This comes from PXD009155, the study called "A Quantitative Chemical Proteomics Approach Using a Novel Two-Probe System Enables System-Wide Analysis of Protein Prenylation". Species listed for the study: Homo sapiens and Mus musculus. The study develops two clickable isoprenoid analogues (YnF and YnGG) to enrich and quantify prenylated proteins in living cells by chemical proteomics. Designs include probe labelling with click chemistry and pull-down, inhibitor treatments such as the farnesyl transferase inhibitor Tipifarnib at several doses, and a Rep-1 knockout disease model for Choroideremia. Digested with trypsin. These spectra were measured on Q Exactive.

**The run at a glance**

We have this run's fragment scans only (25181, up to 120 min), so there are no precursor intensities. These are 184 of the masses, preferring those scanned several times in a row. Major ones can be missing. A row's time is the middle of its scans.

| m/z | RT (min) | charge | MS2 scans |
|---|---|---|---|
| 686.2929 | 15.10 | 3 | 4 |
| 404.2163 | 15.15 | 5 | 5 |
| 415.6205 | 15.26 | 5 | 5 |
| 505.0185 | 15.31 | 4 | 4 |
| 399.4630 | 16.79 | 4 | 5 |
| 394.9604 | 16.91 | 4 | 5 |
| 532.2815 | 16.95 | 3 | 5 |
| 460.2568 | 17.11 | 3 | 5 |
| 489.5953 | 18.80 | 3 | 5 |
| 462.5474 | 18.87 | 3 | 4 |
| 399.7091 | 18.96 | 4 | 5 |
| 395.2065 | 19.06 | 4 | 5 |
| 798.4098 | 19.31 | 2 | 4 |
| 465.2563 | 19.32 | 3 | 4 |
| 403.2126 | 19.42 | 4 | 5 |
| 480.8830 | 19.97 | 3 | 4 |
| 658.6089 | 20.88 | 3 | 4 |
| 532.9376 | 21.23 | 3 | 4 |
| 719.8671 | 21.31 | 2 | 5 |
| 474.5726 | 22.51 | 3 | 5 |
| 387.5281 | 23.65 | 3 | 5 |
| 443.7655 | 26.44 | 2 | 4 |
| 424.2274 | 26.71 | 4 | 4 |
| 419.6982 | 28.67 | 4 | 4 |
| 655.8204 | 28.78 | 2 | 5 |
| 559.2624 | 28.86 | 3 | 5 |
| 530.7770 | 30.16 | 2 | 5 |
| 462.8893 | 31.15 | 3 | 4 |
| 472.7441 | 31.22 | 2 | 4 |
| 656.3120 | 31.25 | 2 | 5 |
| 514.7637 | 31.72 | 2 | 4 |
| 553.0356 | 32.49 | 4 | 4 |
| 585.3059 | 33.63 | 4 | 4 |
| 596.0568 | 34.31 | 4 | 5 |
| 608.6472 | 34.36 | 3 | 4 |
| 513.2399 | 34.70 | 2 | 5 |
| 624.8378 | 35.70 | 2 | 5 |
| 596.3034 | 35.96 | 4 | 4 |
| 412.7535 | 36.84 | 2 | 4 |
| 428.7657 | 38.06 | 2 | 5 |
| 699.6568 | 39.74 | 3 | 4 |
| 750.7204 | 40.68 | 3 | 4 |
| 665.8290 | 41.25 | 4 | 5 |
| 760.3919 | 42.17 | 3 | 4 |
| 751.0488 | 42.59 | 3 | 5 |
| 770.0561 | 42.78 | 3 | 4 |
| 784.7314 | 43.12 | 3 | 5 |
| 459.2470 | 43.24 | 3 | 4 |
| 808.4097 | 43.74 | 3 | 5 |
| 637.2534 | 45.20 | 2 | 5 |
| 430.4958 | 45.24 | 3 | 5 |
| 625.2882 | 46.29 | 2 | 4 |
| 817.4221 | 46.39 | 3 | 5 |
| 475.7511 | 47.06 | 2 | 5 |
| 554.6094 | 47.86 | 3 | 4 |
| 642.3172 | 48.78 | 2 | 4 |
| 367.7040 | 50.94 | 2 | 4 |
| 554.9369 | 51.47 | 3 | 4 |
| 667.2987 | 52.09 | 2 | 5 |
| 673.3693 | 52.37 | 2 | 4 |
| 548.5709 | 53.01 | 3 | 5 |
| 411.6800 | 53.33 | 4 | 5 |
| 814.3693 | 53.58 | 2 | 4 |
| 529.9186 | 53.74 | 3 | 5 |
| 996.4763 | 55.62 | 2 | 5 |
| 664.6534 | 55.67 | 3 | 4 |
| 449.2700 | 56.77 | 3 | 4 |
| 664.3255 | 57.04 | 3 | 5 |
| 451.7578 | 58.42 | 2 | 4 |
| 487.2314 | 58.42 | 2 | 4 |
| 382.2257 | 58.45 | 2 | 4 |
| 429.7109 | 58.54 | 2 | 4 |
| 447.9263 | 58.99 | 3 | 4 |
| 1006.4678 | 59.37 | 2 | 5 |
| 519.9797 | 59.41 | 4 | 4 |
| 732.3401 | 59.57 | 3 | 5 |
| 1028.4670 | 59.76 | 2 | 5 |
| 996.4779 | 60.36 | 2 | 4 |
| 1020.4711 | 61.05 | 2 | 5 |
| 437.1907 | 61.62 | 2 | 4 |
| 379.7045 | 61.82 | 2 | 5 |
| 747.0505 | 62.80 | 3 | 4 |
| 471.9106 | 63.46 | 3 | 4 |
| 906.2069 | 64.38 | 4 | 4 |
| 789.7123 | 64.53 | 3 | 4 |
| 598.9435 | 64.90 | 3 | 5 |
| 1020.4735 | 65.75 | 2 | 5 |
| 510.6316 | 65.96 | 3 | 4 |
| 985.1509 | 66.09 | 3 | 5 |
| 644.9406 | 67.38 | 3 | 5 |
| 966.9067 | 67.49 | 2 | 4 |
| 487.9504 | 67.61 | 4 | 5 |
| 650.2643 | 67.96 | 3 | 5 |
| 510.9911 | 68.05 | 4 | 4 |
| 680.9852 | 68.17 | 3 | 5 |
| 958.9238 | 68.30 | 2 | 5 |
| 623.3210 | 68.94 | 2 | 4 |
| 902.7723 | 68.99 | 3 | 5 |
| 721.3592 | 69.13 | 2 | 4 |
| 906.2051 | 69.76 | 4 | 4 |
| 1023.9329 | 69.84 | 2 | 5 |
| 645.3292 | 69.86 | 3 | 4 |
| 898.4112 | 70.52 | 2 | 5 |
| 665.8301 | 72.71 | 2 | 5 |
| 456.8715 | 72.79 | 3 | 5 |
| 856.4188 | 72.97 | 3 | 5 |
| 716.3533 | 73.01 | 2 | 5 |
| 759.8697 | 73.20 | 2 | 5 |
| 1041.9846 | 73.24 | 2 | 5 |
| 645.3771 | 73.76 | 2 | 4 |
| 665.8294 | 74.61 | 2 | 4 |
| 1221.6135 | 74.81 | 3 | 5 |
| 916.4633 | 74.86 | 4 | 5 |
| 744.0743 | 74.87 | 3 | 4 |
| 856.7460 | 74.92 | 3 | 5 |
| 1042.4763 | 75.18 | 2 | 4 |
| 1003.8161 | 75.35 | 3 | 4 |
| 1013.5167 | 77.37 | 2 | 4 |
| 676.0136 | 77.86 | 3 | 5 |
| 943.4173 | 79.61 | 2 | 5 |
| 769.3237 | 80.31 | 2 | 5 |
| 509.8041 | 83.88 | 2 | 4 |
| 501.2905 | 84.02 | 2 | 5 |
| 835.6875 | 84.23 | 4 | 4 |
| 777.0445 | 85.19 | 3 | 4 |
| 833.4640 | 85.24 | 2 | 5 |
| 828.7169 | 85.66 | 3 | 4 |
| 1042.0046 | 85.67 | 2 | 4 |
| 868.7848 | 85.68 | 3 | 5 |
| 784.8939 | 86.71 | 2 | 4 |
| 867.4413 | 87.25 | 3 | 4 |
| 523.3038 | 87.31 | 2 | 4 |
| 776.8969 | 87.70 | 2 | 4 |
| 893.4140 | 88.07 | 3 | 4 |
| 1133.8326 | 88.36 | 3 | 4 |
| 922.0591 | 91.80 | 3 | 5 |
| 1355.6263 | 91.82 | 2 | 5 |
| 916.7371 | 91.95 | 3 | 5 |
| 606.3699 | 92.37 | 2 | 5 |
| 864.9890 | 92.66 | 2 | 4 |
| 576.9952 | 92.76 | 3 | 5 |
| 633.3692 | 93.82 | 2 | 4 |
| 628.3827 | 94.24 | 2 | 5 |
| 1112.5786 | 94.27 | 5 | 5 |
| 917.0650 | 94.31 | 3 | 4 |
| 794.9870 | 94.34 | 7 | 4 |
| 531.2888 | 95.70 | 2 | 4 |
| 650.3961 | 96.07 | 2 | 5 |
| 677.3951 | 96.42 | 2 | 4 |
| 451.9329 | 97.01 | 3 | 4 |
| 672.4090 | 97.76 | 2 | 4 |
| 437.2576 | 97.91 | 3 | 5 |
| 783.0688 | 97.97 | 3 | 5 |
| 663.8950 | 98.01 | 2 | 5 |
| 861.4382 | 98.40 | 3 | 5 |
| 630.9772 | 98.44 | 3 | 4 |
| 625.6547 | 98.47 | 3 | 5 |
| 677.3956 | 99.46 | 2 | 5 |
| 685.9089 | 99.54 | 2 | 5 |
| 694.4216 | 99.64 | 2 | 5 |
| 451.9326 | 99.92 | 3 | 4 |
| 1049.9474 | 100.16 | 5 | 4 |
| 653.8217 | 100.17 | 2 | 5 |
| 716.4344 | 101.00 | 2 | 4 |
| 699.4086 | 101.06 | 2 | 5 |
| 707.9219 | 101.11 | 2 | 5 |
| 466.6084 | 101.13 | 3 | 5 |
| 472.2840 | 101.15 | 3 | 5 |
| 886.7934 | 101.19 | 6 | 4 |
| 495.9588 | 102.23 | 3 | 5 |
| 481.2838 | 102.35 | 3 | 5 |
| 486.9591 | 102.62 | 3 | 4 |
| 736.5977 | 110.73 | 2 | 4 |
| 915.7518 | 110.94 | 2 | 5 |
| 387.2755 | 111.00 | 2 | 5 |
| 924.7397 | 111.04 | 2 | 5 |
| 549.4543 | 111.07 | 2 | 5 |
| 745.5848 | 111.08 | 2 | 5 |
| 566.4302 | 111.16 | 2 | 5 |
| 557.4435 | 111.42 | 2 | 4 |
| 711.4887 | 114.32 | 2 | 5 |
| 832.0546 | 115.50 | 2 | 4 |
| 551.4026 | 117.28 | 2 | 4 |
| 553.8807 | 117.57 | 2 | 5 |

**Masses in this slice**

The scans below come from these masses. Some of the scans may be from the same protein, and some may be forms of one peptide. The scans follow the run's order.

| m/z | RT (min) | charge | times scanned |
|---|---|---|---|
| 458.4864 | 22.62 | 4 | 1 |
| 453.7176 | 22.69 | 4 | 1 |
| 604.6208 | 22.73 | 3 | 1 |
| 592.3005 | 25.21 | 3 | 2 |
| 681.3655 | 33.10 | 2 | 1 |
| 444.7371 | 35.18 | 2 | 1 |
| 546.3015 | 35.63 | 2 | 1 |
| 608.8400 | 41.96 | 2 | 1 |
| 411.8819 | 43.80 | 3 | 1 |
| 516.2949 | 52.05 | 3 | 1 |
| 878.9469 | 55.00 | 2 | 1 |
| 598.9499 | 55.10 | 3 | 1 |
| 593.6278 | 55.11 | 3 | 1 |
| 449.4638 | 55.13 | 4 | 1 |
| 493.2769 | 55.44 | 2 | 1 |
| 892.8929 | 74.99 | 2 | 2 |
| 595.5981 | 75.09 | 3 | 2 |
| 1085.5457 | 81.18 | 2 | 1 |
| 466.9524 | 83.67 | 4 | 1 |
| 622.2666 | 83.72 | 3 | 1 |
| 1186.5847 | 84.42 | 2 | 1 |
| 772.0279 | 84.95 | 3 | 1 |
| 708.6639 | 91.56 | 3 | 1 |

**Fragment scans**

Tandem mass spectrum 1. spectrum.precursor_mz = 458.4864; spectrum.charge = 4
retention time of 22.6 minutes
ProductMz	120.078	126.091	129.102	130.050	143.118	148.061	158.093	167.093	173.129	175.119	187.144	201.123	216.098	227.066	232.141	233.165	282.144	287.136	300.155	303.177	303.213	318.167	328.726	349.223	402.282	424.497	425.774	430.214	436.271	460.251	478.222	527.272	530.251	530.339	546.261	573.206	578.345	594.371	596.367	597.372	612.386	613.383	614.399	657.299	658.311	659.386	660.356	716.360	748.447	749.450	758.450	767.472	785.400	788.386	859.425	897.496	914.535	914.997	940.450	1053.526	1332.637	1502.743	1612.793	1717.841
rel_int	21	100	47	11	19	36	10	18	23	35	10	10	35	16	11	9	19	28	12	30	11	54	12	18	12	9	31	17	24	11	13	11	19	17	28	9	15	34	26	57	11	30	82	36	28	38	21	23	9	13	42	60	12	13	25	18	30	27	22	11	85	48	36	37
Suggested sequence: ISQAVH[Carbamidomethyl]AAHAEINEAGR - 35%; or ISQAVHAAH[Carbamidomethyl]AEINEAGR - 35%
From: Ovalbumin (SERPINB14, P01012, Gallus gallus), a common contaminant, if the peptide is right
Interpreted peaks, taking the likeliest candidate: 1332.637: y12 | 1502.743: y14 | 1717.841: y16 | 1612.793: y15-H2O | 175.119: y1 | 303.177: y3 | 287.136: internal SQA | 546.261: y5 | 658.311: y12-NH3++ | 859.425: y8 | 716.360: y13++ | 173.129: a2 | 430.214: y8++ | 788.386: y7 | 232.141: y2 | 201.123: b2 | 158.093: y1-NH3

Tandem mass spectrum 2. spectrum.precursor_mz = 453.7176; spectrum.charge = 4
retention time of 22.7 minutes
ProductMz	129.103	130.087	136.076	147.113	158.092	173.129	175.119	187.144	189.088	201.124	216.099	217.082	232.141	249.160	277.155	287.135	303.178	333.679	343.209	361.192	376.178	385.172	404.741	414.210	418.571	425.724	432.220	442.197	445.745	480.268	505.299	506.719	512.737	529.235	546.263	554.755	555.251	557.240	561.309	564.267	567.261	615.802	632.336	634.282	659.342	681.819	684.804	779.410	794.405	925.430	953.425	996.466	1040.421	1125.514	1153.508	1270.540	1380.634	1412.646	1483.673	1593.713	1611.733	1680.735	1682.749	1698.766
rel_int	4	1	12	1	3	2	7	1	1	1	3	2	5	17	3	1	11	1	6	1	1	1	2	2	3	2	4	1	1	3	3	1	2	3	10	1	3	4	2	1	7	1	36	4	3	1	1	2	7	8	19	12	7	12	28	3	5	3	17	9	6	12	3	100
Suggested sequence: unassigned

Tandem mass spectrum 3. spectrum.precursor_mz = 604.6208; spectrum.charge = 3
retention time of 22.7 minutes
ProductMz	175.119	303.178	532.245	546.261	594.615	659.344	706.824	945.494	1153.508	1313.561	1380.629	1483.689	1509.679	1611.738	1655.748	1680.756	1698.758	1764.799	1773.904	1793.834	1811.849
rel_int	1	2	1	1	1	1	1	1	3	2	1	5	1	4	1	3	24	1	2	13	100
Suggested sequence: ISQAVHAAHAEINEAGR plus a calcium ion in place of two protons (+37.947 Da), site not determined - 90%
From: Ovalbumin (SERPINB14, P01012, Gallus gallus), a common contaminant
Interpreted peaks: 1811.849: precursor | 1698.758: y16 | 1483.689: y14 | 1611.738: y15 | 1680.756: y16-H2O | 1153.508: b11 | 1313.561: y12 | 303.178: y3 | 659.344: y6 | 175.119: y1 | 706.824: y13++ | 1380.629: b13 | 1509.679: b14 | 546.261: y5

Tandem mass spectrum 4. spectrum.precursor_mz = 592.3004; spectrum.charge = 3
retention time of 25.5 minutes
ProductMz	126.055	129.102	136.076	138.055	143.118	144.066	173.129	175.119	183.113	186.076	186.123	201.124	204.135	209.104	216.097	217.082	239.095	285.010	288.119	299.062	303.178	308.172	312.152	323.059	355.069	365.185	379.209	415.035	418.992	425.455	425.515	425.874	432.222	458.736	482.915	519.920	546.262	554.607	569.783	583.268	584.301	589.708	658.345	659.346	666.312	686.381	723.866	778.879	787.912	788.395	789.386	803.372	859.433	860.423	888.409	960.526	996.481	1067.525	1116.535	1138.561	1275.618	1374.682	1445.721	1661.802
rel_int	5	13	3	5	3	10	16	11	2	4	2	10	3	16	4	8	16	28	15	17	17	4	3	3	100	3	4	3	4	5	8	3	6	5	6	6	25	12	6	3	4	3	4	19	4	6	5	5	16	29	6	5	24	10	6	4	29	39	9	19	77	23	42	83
Compared with scan 3, this peptide measures about 36.96 Da lighter. Shared peaks include that scan's y1, y3, y5 and y6. Shifted by that mass: scan 3's b11 to 1116.535, y16 to 1661.802.
Suggested sequence: ISQ[Deamidated]AVHAAHAEINEAGR - 80%
From: Ovalbumin (SERPINB14, P01012, Gallus gallus), a common contaminant, if the peptide is right
Interpreted peaks: 1661.802: y16 | 1275.618: y12 | 1445.721: y14 | 1067.525: y10 | 788.395: y7 | 996.481: y9 | 546.262: y5 | 859.433: y8 | 1374.682: y13 | 1138.561: y11 | 659.346: y6 | 303.178: y3 | 173.129: a2 | 209.104: internal HA | 288.119: internal SQ[Deamidated]A | 554.607: y16+++ | 175.119: y1 | 201.124: b2 | 1116.535: b11 | 217.082: internal SQ[Deamidated] | 432.222: y4 | 569.783: y11++ | 458.736: b9++ | 778.879: y15-H2O++ | 308.172: internal AVH | 379.209: internal AVHA | 312.152: b3-H2O | 183.113: b2-H2O

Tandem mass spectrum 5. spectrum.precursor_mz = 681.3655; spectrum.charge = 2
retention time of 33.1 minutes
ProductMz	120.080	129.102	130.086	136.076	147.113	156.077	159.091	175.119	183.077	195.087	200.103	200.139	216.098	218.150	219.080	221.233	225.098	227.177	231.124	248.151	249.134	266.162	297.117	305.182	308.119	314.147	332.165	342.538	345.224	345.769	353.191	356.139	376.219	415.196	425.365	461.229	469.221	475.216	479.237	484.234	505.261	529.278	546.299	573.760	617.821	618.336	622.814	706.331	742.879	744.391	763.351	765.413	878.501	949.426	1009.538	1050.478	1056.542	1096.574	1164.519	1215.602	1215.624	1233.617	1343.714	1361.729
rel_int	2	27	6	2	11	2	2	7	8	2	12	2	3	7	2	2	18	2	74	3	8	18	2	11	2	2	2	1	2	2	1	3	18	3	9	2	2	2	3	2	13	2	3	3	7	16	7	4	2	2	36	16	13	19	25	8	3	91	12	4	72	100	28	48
Suggested sequence: KHSMLFIEASAK - 99%
From: Ras-related protein Rab-18 (RAB18, Q9NP72)
Interpreted peaks: 1233.617: y11 | 1096.574: y10 | 1215.624: b11 | 1361.729: precursor | 129.102: y1-H2O | 1009.538: y9 | 225.098: internal HS | 266.162: b2 | 376.219: y4 | 765.413: y7 | 505.261: y5 | 878.501: y8 | 147.113: y1 | 305.182: y3 | 249.134: b2-NH3 | 218.150: y2 | 130.086: y1-NH3 | 248.151: b2-H2O | 356.139: internal HSM | 332.165: internal SML | 744.391: b6 | 484.234: b4 | 120.080: imm F | 469.221: internal HSML | 529.278: b9++ | 219.080: internal SM | 200.139: y2-H2O | 353.191: b3
Further peaks fit a co-eluting peptide: AQNTWGC[Carbamidomethyl]GNSLR (2+, m/z 682.31): 175.119: y1 | 200.103: b2 | 314.147: b3 | 415.196: b4 | 546.299: y5 | 706.331: y6 | 763.351: y7 | 949.426: y8 | 1050.478: y9 | 1164.519: y10

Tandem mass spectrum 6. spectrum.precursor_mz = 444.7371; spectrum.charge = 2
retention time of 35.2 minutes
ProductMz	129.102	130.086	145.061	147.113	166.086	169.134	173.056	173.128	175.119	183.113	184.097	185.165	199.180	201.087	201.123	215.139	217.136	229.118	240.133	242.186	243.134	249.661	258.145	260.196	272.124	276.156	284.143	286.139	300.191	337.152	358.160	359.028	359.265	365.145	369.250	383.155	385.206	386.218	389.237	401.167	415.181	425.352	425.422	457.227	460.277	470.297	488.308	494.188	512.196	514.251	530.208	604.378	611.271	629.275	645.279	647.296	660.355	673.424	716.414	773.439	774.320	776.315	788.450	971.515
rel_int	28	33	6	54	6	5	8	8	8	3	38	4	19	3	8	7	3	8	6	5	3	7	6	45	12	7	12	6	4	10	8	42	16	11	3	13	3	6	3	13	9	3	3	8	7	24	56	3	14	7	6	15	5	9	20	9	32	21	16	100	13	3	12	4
Suggested sequence: DLEGVEVK - 80%; or EDLAALEK - 5%
From: Histone-lysine N-methyltransferase 2C (KMT2C, Q8NEZ4), if the peptide is right
Interpreted peaks, taking the likeliest candidate: 773.439: y7 | 147.113: y1 | 130.086: y1-NH3 | 660.355: y6 | 129.102: y1-H2O | 415.181: b4 | 358.160: b3 | 201.123: a2 | 229.118: b2 | 514.251: b5 | 286.139: internal EGV | 385.206: internal GVEV

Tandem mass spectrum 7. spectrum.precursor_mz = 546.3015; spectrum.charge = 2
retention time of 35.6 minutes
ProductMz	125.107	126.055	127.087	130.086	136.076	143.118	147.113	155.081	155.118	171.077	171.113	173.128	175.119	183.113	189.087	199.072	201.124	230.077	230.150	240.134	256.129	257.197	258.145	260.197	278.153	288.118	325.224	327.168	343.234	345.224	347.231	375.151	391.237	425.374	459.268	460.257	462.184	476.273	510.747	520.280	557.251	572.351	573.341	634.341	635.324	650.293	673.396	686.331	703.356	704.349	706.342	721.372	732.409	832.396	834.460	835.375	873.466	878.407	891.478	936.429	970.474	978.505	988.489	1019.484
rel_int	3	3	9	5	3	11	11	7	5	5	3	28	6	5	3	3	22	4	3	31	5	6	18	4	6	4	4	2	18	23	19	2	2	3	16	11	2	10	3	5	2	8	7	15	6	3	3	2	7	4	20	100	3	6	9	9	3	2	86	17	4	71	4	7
Suggested sequence: LSGISSAESLK - 99%
From: Ovalbumin (SERPINB14, P01012, Gallus gallus), a common contaminant
Interpreted peaks: 721.372: y7 | 891.478: y9 | 978.505: y10 | 240.134: b3-H2O | 173.128: a2 | 201.124: b2 | 347.231: y3 | 258.145: b3 | 634.341: y6 | 147.113: y1 | 143.118: internal GI-CO | 476.273: y4 | 834.460: y8 | 703.356: y7-H2O | 832.396: b9 | 183.113: b2-H2O | 130.086: y1-NH3 | 704.349: y7-NH3 | 260.197: y2 | 288.118: internal SAE | 171.113: internal GI | 230.150: a3 | 873.466: y9-H2O | 375.151: internal SSAE

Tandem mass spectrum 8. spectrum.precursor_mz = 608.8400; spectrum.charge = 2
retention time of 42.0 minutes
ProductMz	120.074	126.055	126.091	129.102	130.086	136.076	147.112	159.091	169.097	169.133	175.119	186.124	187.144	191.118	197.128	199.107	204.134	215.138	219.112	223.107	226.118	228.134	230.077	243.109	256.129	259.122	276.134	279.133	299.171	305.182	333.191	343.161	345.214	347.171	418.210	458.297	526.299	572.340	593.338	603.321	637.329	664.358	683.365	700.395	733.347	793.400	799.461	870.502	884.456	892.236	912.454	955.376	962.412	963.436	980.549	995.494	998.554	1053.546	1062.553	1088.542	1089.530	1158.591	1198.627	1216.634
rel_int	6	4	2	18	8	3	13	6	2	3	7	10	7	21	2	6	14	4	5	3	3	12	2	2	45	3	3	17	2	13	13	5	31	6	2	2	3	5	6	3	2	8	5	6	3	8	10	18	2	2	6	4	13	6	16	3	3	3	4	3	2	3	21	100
Suggested sequence: AFQAVQNLPTK - 99%
From: Rho GTPase-activating protein 18 (ARHGAP18, Q8N392)
Interpreted peaks: 345.214: y3 | 191.118: a2 | 870.502: y8 | 129.102: y1-H2O | 980.549: y9-H2O | 147.112: y1 | 799.461: y7 | 130.086: y1-NH3 | 347.171: b3 | 700.395: y6 | 219.112: b2 | 683.365: y6-NH3 | 572.340: y5 | 998.554: y9 | 458.297: y4 | 418.210: b4 | 299.171: internal QAV

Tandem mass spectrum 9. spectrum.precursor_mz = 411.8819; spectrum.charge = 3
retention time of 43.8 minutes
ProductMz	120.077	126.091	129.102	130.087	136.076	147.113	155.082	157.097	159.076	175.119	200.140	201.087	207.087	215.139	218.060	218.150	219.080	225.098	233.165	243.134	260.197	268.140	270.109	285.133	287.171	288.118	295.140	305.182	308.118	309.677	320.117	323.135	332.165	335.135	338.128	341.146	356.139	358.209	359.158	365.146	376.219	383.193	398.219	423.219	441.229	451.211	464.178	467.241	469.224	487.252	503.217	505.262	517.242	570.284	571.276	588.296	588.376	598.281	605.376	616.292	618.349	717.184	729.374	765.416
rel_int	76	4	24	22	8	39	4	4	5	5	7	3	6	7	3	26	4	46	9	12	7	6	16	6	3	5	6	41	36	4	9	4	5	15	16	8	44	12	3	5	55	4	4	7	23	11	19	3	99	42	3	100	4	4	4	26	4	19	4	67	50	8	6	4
Relative to scan 5, this peptide measures about 128.09 Da lighter. Recurring here: scan 5's y1, y2, y3, y4, y5 and y7. Shifted by that mass: that scan's b3 to 225.098 (b2 here), b4 to 356.139 (b3 here), b6 to 616.292 (b5 here).
Suggested sequence: HSMLFIEASAK - 99%
From: Ras-related protein Rab-18 (RAB18, Q9NP72)
Interpreted peaks: 505.262: y5 | 469.224: b4 | 616.292: b5 | 376.219: y4 | 618.349: y6 | 225.098: b2 | 356.139: b3 | 487.252: y5-H2O | 305.182: y3 | 147.113: y1 | 588.296: a5 | 218.150: y2 | 129.102: y1-H2O | 441.229: a4 | 130.087: y1-NH3 | 598.281: b5-H2O | 270.109: internal EAS-H2O | 338.128: b3-H2O | 358.209: y4-H2O | 243.134: internal IE | 451.211: b4-H2O | 215.139: internal IE-CO | 200.140: y2-H2O | 729.374: b6 | 207.087: b2-H2O | 288.118: internal EAS | 159.076: internal AS | 332.165: internal SML | 219.080: internal SM | 309.677: y6++ | 765.416: y7 | 201.087: internal EA | 359.158: internal EASA | 287.171: y3-H2O

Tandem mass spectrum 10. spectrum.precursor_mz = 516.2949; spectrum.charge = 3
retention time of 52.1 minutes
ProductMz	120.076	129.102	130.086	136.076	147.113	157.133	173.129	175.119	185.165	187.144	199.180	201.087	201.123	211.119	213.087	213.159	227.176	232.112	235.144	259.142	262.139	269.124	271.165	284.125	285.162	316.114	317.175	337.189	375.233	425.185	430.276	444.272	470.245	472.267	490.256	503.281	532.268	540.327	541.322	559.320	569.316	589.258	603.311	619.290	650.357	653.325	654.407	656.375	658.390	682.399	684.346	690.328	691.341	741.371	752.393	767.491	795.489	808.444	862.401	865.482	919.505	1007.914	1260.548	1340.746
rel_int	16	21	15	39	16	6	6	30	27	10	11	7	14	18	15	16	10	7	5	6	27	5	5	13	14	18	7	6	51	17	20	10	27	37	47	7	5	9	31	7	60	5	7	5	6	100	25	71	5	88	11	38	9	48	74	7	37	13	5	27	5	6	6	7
Suggested sequence: RGAQGVILVYDVTR - 99%
From: Ras-related protein Rab-18 (RAB18, Q9NP72)
Interpreted peaks: 653.325: y5 | 682.399: b7 | 752.393: y6 | 569.316: b6 | 375.233: y3 | 490.256: y4 | 136.076: imm Y | 795.489: b8 | 541.322: a6 | 175.119: y1 | 865.482: y7 | 470.245: b5 | 185.165: internal VI-CO | 654.407: a7 | 213.159: internal VI | 201.123: internal VT | 285.162: b3 | 199.180: internal IL-CO | 227.176: internal IL | 767.491: a8 | 559.320: y10-NH3++ | 259.142: y2-NH3 | 173.129: internal VT-CO

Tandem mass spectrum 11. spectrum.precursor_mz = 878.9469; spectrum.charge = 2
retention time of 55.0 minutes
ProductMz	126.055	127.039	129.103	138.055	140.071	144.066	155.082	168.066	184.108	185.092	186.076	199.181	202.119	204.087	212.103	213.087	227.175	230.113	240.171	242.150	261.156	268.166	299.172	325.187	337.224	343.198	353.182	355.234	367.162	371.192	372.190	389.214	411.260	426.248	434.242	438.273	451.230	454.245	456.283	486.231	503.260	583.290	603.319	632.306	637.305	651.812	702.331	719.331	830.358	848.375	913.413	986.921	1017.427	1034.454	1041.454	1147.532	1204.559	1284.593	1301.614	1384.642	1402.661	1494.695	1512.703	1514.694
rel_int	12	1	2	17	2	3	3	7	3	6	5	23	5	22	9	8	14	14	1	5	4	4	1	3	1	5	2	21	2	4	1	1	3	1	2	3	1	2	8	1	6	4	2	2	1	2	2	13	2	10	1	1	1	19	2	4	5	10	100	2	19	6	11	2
Suggested sequence: IIQTPGLWESENQNK - 99%
From: Ras-related protein Rab-18 (RAB18, Q9NP72)
Interpreted peaks: 1301.614: y11 | 199.181: a2 | 355.234: b3 | 1402.661: y12 | 1034.454: y8 | 227.175: b2 | 230.113: internal QT | 719.331: y6 | 1512.703: y13-H2O | 1284.593: y11-NH3 | 848.375: y7 | 212.103: internal QT-H2O | 456.283: b4 | 503.260: y4 | 1204.559: y10 | 343.198: internal IQT | 242.150: internal IQ | 202.119: internal QT-CO | 261.156: y2 | 583.290: internal PGLWE | 268.166: internal PGL | 1147.532: y9 | 325.187: internal IQT-H2O | 438.273: b4-H2O | 155.082: internal PG | 1384.642: y12-H2O | 454.245: internal PGLW | 830.358: y7-H2O | 632.306: y5 | 129.103: y1-H2O | 389.214: y3 | 372.190: y3-NH3 | 486.231: y4-NH3 | 337.224: b3-H2O | 1017.427: y8-NH3

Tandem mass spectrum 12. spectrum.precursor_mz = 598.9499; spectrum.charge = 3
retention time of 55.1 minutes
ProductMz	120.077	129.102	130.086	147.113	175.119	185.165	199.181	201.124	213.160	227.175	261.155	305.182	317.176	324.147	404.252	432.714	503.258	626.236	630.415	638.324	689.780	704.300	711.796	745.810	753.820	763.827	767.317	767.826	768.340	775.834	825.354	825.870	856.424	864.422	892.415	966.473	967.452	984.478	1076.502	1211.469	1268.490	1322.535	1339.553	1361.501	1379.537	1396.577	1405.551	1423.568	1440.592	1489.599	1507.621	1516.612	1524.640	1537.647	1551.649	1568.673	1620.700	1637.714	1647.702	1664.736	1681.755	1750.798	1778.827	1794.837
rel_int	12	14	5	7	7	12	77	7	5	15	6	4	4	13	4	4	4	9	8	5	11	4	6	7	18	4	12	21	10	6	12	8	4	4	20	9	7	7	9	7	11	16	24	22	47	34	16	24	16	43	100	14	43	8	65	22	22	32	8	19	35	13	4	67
Compared with scan 11, the neutral mass is about 37.95 Da heavier. Recurring here: that scan's b2, y2 and y4. Shifted by that mass: that scan's y11 to 1339.553, y12 to 1440.592.
Suggested sequence: IIQTPGLWESENQNK with a calcium ion in place of two protons (+37.947 Da); the site is not settled - 90%
From: Ras-related protein Rab-18 (RAB18, Q9NP72)
Interpreted peaks: 199.181: a2 | 1794.837: precursor | 1551.649: y13-NH3 | 1681.755: y14 | 1339.553: y11 | 1423.568: y12-NH3 | 1568.673: y13 | 1664.736: y14-NH3 | 1440.592: y12 | 1322.535: y11-NH3 | 227.175: b2 | 129.102: y1-H2O | 1076.502: b9 | 147.113: y1 | 711.796: y12-H2O++ | 261.155: y2 | 775.834: y13-H2O++ | 130.086: y1-NH3 | 503.258: y4

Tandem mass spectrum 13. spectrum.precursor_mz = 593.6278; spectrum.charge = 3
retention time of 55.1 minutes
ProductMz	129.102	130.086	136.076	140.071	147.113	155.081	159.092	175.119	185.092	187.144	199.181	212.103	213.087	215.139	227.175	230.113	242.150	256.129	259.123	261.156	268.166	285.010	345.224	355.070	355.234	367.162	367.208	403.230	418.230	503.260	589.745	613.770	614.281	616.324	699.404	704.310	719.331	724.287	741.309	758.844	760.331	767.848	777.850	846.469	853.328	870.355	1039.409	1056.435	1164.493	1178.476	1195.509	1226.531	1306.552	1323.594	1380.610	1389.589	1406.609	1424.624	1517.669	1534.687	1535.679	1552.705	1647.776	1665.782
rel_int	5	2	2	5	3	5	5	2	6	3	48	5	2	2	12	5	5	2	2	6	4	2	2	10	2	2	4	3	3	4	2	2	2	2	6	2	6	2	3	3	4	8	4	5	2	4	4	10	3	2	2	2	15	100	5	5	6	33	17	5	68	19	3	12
Compared with scan 11, this peptide measures about 21.98 Da heavier. Recurring here: scan 11's b2, b3, y2, y4 and y6. Shifted by that mass: that scan's y7 to 870.355, y8 to 1056.435, y10 to 1226.531, y11 to 1323.594.
Suggested sequence: IIQTPGLWESENQNK, carrying a sodium ion in place of a proton (+21.982 Da) at an undetermined site - 90%
From: Ras-related protein Rab-18 (RAB18, Q9NP72)
Interpreted peaks: 1323.594: y11 | 1535.679: y13-NH3 | 199.181: a2 | 1552.705: y13 | 1306.552: y11-NH3 | 227.175: b2 | 1665.782: y14 | 1056.435: y8 | 767.848: y13-H2O++ | 719.331: y6 | 261.156: y2 | 129.102: y1-H2O | 212.103: internal QT-H2O | 242.150: internal IQ | 230.113: internal QT | 155.081: internal PG | 1534.687: y13-H2O | 159.092: imm W | 503.260: y4 | 1039.409: y8-NH3 | 268.166: internal PGL | 870.355: y7 | 1647.776: y14-H2O | 147.113: y1 | 613.770: y10++ | 1226.531: y10 | 853.328: y7-NH3 | 704.310: y12-NH3++ | 355.234: b3 | 256.129: internal TPG | 130.086: y1-NH3

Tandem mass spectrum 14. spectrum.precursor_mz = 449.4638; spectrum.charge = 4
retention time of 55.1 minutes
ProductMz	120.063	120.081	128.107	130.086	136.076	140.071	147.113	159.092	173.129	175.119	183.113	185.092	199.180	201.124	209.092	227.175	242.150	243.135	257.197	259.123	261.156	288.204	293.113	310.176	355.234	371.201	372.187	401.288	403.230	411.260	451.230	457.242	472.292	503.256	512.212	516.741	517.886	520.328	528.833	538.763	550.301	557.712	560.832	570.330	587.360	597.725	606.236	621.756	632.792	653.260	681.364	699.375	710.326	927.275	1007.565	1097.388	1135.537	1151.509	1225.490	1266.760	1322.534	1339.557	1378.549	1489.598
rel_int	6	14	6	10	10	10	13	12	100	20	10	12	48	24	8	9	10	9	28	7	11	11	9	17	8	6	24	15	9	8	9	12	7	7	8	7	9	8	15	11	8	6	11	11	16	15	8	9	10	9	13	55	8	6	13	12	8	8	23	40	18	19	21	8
The same neutral mass as scan 12, in a different charge state and at about the same time. Shared peaks include scan 12's b2, y1, y2, y4 and y11.
Suggested sequence: IIQTPGLWESENQNK with a calcium ion in place of two protons (+37.947 Da); the site is not settled - 90%
From: Ras-related protein Rab-18 (RAB18, Q9NP72)
Interpreted peaks: 199.180: a2 | 372.187: y3-NH3 | 1339.557: y11 | 1322.534: y11-NH3 | 147.113: y1 | 159.092: imm W | 261.156: y2 | 130.086: y1-NH3 | 621.756: y10++ | 227.175: b2 | 355.234: b3 | 503.256: y4 | 371.201: y3-H2O

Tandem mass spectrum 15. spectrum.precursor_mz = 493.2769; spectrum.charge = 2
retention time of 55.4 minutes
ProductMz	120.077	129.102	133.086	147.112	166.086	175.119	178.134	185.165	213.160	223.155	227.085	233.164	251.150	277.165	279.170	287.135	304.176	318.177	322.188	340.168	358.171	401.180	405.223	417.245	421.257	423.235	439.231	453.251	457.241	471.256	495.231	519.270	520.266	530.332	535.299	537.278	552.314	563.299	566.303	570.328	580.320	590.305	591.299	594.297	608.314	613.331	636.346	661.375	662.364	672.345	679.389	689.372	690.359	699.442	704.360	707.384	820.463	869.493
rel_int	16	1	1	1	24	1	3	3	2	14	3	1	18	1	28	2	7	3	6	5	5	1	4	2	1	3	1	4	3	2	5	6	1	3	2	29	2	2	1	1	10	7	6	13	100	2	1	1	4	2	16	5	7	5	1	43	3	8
Suggested sequence: HIATNAVLF - 99%
From: Ovalbumin (SERPINB14, P01012, Gallus gallus), a common contaminant
Interpreted peaks: 608.314: b6 | 707.384: b7 | 537.278: b5 | 279.170: y2 | 166.086: y1 | 251.150: b2 | 679.389: a7 | 223.155: a2 | 580.320: a6 | 304.176: b3-H2O | 590.305: b6-H2O | 690.359: b7-NH3 | 322.188: b3 | 519.270: b5-H2O | 358.171: internal ATNA | 689.372: b7-H2O | 405.223: b4-H2O | 423.235: b4 | 185.165: internal VL-CO | 820.463: b8 | 213.160: internal VL | 287.135: internal ATN

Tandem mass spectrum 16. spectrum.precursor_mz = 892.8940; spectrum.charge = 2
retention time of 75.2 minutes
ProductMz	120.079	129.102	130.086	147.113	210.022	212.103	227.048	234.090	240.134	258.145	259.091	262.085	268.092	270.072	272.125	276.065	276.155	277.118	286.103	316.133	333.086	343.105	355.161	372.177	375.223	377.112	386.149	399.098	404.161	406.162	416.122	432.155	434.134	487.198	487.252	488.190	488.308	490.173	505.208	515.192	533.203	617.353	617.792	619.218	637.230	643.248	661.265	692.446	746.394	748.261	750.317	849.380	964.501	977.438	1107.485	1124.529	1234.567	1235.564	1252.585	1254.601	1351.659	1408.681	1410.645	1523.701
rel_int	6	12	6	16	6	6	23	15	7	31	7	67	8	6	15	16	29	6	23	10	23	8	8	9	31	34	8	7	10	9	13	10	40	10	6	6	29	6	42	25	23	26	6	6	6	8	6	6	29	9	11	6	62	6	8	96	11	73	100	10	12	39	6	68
Suggested sequence: TC[Carbamidomethyl]DGVQC[Carbamidomethyl]AFEELVEK - 99%
From: Ras-related protein Rab-18 (RAB18, Q9NP72)
Interpreted peaks: 1252.585: y10 | 1124.529: y9 | 1235.564: y10-NH3 | 1523.701: y13 | 262.085: b2 | 964.501: y8 | 505.208: a5 | 434.134: b4 | 1408.681: y12 | 377.112: b3 | 375.223: y3 | 258.145: y2-H2O | 488.308: y4 | 276.155: y2 | 746.394: y6 | 617.353: y5 | 515.192: b5-H2O | 533.203: b5 | 333.086: internal C[Carbamidomethyl]DG | 276.065: internal C[Carbamidomethyl]D | 147.113: y1 | 234.090: a2 | 272.125: internal DGV | 416.122: b4-H2O | 1351.659: y11 | 129.102: y1-H2O | 1234.567: y10-H2O | 432.155: internal C[Carbamidomethyl]DGV | 406.162: internal FEE | 372.177: internal EEL | 643.248: b6-H2O | 259.091: internal EE | 617.792: y10-H2O++ | 130.086: y1-NH3 | 120.079: imm F | 277.118: internal FE | 661.265: b6

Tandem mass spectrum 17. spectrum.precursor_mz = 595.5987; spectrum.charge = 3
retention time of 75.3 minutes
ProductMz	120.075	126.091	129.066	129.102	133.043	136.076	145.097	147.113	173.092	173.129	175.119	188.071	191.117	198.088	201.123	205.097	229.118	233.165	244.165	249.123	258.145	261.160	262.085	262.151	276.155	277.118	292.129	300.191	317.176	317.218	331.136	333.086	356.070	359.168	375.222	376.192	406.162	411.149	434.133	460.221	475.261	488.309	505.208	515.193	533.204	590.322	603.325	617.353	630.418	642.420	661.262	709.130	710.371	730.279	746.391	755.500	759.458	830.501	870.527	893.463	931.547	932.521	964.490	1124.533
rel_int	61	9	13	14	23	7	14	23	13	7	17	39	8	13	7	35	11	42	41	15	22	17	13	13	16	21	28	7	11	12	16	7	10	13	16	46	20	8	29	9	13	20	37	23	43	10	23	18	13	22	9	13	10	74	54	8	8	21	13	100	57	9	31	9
The same neutral mass as scan 16, in a different charge state and at about the same time. Recurring here: that scan's y1, y2, y3, y4, y5, y6, y8 and y9.
Suggested sequence: TC[Carbamidomethyl]DGVQC[Carbamidomethyl]AFEELVEK - 99%
From: Ras-related protein Rab-18 (RAB18, Q9NP72)
Interpreted peaks: 893.463: y7 | 746.391: y6 | 533.204: b5 | 505.208: a5 | 964.490: y8 | 434.133: b4 | 133.043: imm C(cam) | 515.193: b5-H2O | 147.113: y1 | 258.145: y2-H2O | 406.162: internal FEE | 488.309: y4 | 617.353: y5 | 375.222: y3 | 276.155: y2 | 129.102: y1-H2O | 262.085: b2 | 661.262: b6 | 1124.533: y9 | 333.086: internal C[Carbamidomethyl]DG

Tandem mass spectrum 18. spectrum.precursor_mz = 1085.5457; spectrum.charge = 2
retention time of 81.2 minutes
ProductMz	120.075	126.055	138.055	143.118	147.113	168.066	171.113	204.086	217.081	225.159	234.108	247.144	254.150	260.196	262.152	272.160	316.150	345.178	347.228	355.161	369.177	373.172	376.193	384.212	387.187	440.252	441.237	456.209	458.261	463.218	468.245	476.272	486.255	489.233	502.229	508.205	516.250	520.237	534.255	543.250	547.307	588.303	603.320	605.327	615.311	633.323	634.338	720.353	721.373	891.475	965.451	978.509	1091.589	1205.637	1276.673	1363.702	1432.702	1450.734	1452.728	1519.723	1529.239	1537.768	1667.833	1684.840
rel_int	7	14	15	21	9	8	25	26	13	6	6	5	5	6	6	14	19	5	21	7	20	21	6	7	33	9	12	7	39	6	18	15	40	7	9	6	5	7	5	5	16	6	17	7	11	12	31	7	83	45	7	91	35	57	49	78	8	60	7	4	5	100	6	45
Compared with scan 7, this peptide measures about 1078.49 Da heavier. The peaks in common include that scan's y1, y2, y3, y4, y6, y7, y9 and y10.
Suggested sequence: GITDVFSSSANLSGISSAESLK - 99%
From: Ovalbumin (SERPINB14, P01012, Gallus gallus), a common contaminant
Interpreted peaks: 1537.768: y16 | 978.509: y10 | 721.373: y7 | 1363.702: y14 | 1450.734: y15 | 1205.637: y12 | 1276.673: y13 | 891.475: y9 | 1684.840: y17 | 486.255: b5 | 458.261: y4-H2O | 1091.589: y11 | 387.187: b4 | 634.338: y6 | 171.113: b2 | 347.228: y3 | 143.118: a2 | 369.177: b4-H2O | 316.150: internal TDV | 468.245: b5-H2O | 603.320: y12++ | 547.307: y5 | 476.272: y4 | 272.160: b3 | 217.081: internal TD | 633.323: b6 | 615.311: b6-H2O | 147.113: y1 | 1432.702: b15-NH3 | 605.327: a6 | 720.353: b7 | 965.451: b10 | 463.218: internal TDVF | 260.196: y2 | 345.178: internal SGIS | 254.150: b3-H2O | 247.144: internal VF | 1519.723: b16-NH3

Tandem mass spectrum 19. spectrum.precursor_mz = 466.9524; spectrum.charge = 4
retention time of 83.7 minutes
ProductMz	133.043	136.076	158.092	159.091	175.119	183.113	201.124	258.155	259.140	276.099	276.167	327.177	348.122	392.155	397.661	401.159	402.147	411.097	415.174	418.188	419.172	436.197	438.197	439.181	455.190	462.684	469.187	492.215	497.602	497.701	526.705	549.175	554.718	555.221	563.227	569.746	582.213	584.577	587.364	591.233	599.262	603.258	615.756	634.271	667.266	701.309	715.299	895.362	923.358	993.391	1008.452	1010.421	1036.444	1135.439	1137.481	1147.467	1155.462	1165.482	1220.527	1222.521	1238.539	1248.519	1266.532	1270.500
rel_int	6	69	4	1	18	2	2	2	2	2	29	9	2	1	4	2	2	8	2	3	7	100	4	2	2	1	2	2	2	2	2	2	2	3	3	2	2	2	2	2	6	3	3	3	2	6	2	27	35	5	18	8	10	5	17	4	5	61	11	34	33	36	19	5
Suggested sequence: LDNWLNELETYC[Carbamidomethyl]TR and a calcium ion in place of two protons (+37.947 Da), position not fixed by the fragments - 90%
From: Ras-related protein Rab-18 (RAB18, Q9NP72)
Interpreted peaks: 436.197: y3 | 136.076: imm Y | 1165.482: b9 | 1248.519: b10-H2O | 923.358: b7 | 1238.539: a10 | 276.167: y2 | 895.362: a7 | 1266.532: b10 | 1008.452: a8 | 175.119: y1 | 1036.444: b8 | 419.172: y3-NH3 | 599.262: y4 | 133.043: imm C(cam) | 158.092: y1-NH3 | 1147.467: b9-H2O | 555.221: y8++ | 418.188: y3-H2O | 258.155: y2-H2O | 259.140: y2-NH3 | 201.124: a2 | 415.174: y6++ | 159.091: imm W

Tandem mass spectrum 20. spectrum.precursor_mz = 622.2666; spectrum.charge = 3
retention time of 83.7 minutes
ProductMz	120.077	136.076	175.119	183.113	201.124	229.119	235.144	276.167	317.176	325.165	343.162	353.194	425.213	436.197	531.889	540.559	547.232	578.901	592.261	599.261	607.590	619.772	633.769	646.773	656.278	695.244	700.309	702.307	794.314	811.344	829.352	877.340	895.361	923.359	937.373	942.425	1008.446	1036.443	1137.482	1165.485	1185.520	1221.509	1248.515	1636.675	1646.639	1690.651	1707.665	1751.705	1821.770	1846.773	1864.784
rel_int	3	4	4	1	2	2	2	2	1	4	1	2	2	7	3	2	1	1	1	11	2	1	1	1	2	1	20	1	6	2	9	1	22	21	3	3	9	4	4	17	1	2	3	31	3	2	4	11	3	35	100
The same neutral mass and time as scan 19, whose b7, b8, b9, y2, y3 and y4 recur. So this is probably the same peptide, although on its own this scan gives no match.
Suggested sequence: no confident match

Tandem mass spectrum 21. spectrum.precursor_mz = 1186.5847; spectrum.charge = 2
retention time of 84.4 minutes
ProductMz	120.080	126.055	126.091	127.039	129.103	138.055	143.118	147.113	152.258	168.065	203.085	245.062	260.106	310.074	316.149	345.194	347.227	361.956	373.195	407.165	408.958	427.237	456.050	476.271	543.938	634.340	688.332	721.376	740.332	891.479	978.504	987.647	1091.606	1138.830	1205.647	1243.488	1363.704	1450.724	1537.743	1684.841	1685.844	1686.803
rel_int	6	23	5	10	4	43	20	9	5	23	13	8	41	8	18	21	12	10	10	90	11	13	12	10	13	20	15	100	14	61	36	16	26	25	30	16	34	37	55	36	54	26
Against scan 18, this peptide measures about 202.08 Da heavier. Shared peaks include that scan's y7, y9, y10, y11, y12, y14, y15 and y17. Shifted by that mass: that scan's b2 to 373.195 (b4 here), b5 to 688.332 (b7 here).
Suggested sequence: AMGITDVFSSSANLSGISSAESLK - 99%
From: Ovalbumin (SERPINB14, P01012, Gallus gallus), a common contaminant
Interpreted peaks: 721.376: y7 | 891.479: y9 | 1685.844: y17 M+1 | 260.106: b3 | 1450.724: y15 | 1684.841: y17 | 978.504: y10 | 1363.704: y14 | 1205.647: y12 | 1091.606: y11 | 345.194: a4 | 634.340: y6 | 316.149: internal TDV | 688.332: b7 | 203.085: b2 | 347.227: y3 | 476.271: y4 | 373.195: b4 | 147.113: y1 | 120.080: imm F | 129.103: y1-H2O

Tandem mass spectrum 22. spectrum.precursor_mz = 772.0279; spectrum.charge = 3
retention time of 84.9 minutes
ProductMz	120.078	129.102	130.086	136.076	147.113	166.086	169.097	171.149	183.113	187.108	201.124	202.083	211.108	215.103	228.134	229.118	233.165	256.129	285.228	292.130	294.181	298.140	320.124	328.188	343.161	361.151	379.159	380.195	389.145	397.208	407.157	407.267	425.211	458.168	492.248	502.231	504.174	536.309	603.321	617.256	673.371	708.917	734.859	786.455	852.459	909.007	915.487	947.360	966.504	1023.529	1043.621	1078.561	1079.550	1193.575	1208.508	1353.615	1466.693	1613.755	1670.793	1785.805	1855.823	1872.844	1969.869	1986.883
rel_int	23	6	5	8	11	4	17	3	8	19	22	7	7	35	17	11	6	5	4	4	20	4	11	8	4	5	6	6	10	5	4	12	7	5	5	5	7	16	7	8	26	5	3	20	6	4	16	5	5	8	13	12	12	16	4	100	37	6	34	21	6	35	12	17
Suggested sequence: VDLNSN[Deamidated]GFIC[Carbamidomethyl]DYELHELFK - 85%; or VDLN[Deamidated]SNGFIC[Carbamidomethyl]DYELHELFK - 10%
From: Plastin-3 (PLS3, P13797)
Interpreted peaks, taking the likeliest candidate: 1353.615: y10 | 1466.693: y11 | 215.103: b2 | 1872.844: y15 | 1670.793: y13 | 673.371: y5 | 120.078: imm F | 201.124: internal DL-CO | 1785.805: y14 | 786.455: y6 | 294.181: y2 | 187.108: a2 | 1986.883: y16 | 228.134: internal LN | 915.487: y7 | 536.309: y4 | 1193.575: y9 | 407.267: y3 | 1078.561: y8 | 1969.869: y16-NH3 | 147.113: y1 | 320.124: internal N[Deamidated]GF | 229.118: internal DL | 136.076: imm Y | 328.188: b3 | 202.083: internal NS | 425.211: b4-NH3 | 380.195: internal ELH | 129.102: y1-H2O | 1613.755: y12 | 1855.823: y15-NH3 | 130.086: y1-NH3 | 343.161: internal DLN | 407.157: internal SN[Deamidated]GF

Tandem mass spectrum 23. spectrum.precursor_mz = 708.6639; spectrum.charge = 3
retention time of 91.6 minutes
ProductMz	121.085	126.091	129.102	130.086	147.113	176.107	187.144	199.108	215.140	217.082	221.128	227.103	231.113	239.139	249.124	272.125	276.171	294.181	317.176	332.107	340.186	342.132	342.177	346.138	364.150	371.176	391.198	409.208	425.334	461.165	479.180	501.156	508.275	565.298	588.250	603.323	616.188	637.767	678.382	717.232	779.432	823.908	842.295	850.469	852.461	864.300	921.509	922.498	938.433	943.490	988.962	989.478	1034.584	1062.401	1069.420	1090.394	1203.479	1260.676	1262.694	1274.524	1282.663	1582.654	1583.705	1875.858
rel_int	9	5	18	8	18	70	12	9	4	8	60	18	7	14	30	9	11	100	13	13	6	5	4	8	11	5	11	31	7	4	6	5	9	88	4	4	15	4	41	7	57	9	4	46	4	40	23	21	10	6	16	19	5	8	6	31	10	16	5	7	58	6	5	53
Suggested sequence: FTDDTFDPELAATIGVDFK + a sodium ion in place of a proton (+21.982 Da) (site open) - 90%
From: Ras-related protein Rab-18 (RAB18, Q9NP72)
Interpreted peaks: 294.181: y2 | 565.298: y5 | 221.128: a2 | 779.432: y7 | 1875.858: y17 | 850.469: y8 | 678.382: y6 | 864.300: b7 | 1090.394: b9 | 409.208: y3 | 249.124: b2 | 921.509: y9 | 129.102: y1-H2O | 227.103: internal PE | 147.113: y1 | 1260.676: y12 | 988.962: y18++ | 332.107: internal TDD | 187.144: internal TI-CO | 276.171: y2-H2O | 391.198: y3-H2O | 364.150: b3 | 1203.479: b10 | 938.433: y17++ | 272.125: internal GVD | 199.108: internal PE-CO | 508.275: y4 | 130.086: y1-NH3 | 1062.401: a9 | 346.138: b3-H2O | 217.082: internal TD | 231.113: b2-H2O | 1274.524: b11 | 479.180: b4 | 340.186: internal PEL | 501.156: internal DTFD[Cation:Na] | 1034.584: y10 | 461.165: b4-H2O | 215.140: internal TI

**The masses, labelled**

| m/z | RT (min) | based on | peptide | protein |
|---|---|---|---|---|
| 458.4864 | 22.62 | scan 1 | ISQAVH[Carbamidomethyl]AAHAEINEAGR (only a guess) | SERPINB14 of Gallus gallus, a contaminant, if the peptide is right |
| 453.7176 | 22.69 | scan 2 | unknown | - |
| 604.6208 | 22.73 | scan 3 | ISQAVHAAHAEINEAGR and a calcium ion in place of two protons (+37.947 Da), position not fixed by the fragments | SERPINB14 of Gallus gallus, a contaminant |
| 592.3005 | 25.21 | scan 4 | ISQ[Deamidated]AVHAAHAEINEAGR (uncertain) | SERPINB14 of Gallus gallus, a contaminant, if the peptide is right |
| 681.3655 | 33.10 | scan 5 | KHSMLFIEASAK | RAB18 |
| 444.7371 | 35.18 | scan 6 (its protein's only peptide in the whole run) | DLEGVEVK (uncertain) | KMT2C, if the peptide is right (rests on one peptide) |
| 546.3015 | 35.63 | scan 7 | LSGISSAESLK | SERPINB14 of Gallus gallus, a contaminant |
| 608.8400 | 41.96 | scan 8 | AFQAVQNLPTK | ARHGAP18 |
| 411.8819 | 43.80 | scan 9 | HSMLFIEASAK | RAB18 |
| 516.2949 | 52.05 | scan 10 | RGAQGVILVYDVTR | RAB18 |
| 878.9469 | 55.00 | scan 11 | IIQTPGLWESENQNK | RAB18 |
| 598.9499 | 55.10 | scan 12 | IIQTPGLWESENQNK with a calcium ion in place of two protons (+37.947 Da); the site is not settled | RAB18 |
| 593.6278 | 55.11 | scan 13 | IIQTPGLWESENQNK with a sodium ion in place of a proton (+21.982 Da); the site is not settled | RAB18 |
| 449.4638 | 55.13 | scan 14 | IIQTPGLWESENQNK with a calcium ion in place of two protons (+37.947 Da); the site is not settled | RAB18 |
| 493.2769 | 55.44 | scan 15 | HIATNAVLF | SERPINB14 of Gallus gallus, a contaminant |
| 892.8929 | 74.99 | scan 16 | TC[Carbamidomethyl]DGVQC[Carbamidomethyl]AFEELVEK | RAB18 |
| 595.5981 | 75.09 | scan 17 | TC[Carbamidomethyl]DGVQC[Carbamidomethyl]AFEELVEK | RAB18 |
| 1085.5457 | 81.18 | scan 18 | GITDVFSSSANLSGISSAESLK | SERPINB14 of Gallus gallus, a contaminant |
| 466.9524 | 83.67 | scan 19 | LDNWLNELETYC[Carbamidomethyl]TR plus a calcium ion in place of two protons (+37.947 Da), site not determined | RAB18 |
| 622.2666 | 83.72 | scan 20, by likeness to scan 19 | LDNWLNELETYC[Carbamidomethyl]TR with a calcium ion in place of two protons (+37.947 Da); the site is not settled | RAB18 |
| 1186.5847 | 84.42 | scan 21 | AMGITDVFSSSANLSGISSAESLK | SERPINB14 of Gallus gallus, a contaminant |
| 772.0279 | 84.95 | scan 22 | VDLNSN[Deamidated]GFIC[Carbamidomethyl]DYELHELFK (site uncertain) | PLS3 |
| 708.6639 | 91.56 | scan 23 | FTDDTFDPELAATIGVDFK plus a sodium ion in place of a proton (+21.982 Da), site not determined | RAB18 |

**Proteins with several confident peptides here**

- Scans 3, 7, 15, 18 and 21: 5 peptides of Ovalbumin (SERPINB14, P01012, Gallus gallus), a common contaminant. These scans cover residues 300-340 and 371-379 of its 386 residues. Scans 1 and 4 may belong here too.
- Scans 5, 9, 10, 11, 12, 13, 14, 16, 17, 19 and 23: 7 peptides of Ras-related protein Rab-18 (RAB18, Q9NP72). These scans cover residues 28-46, 79-92, 99-112 and 142-183 of its 206 residues.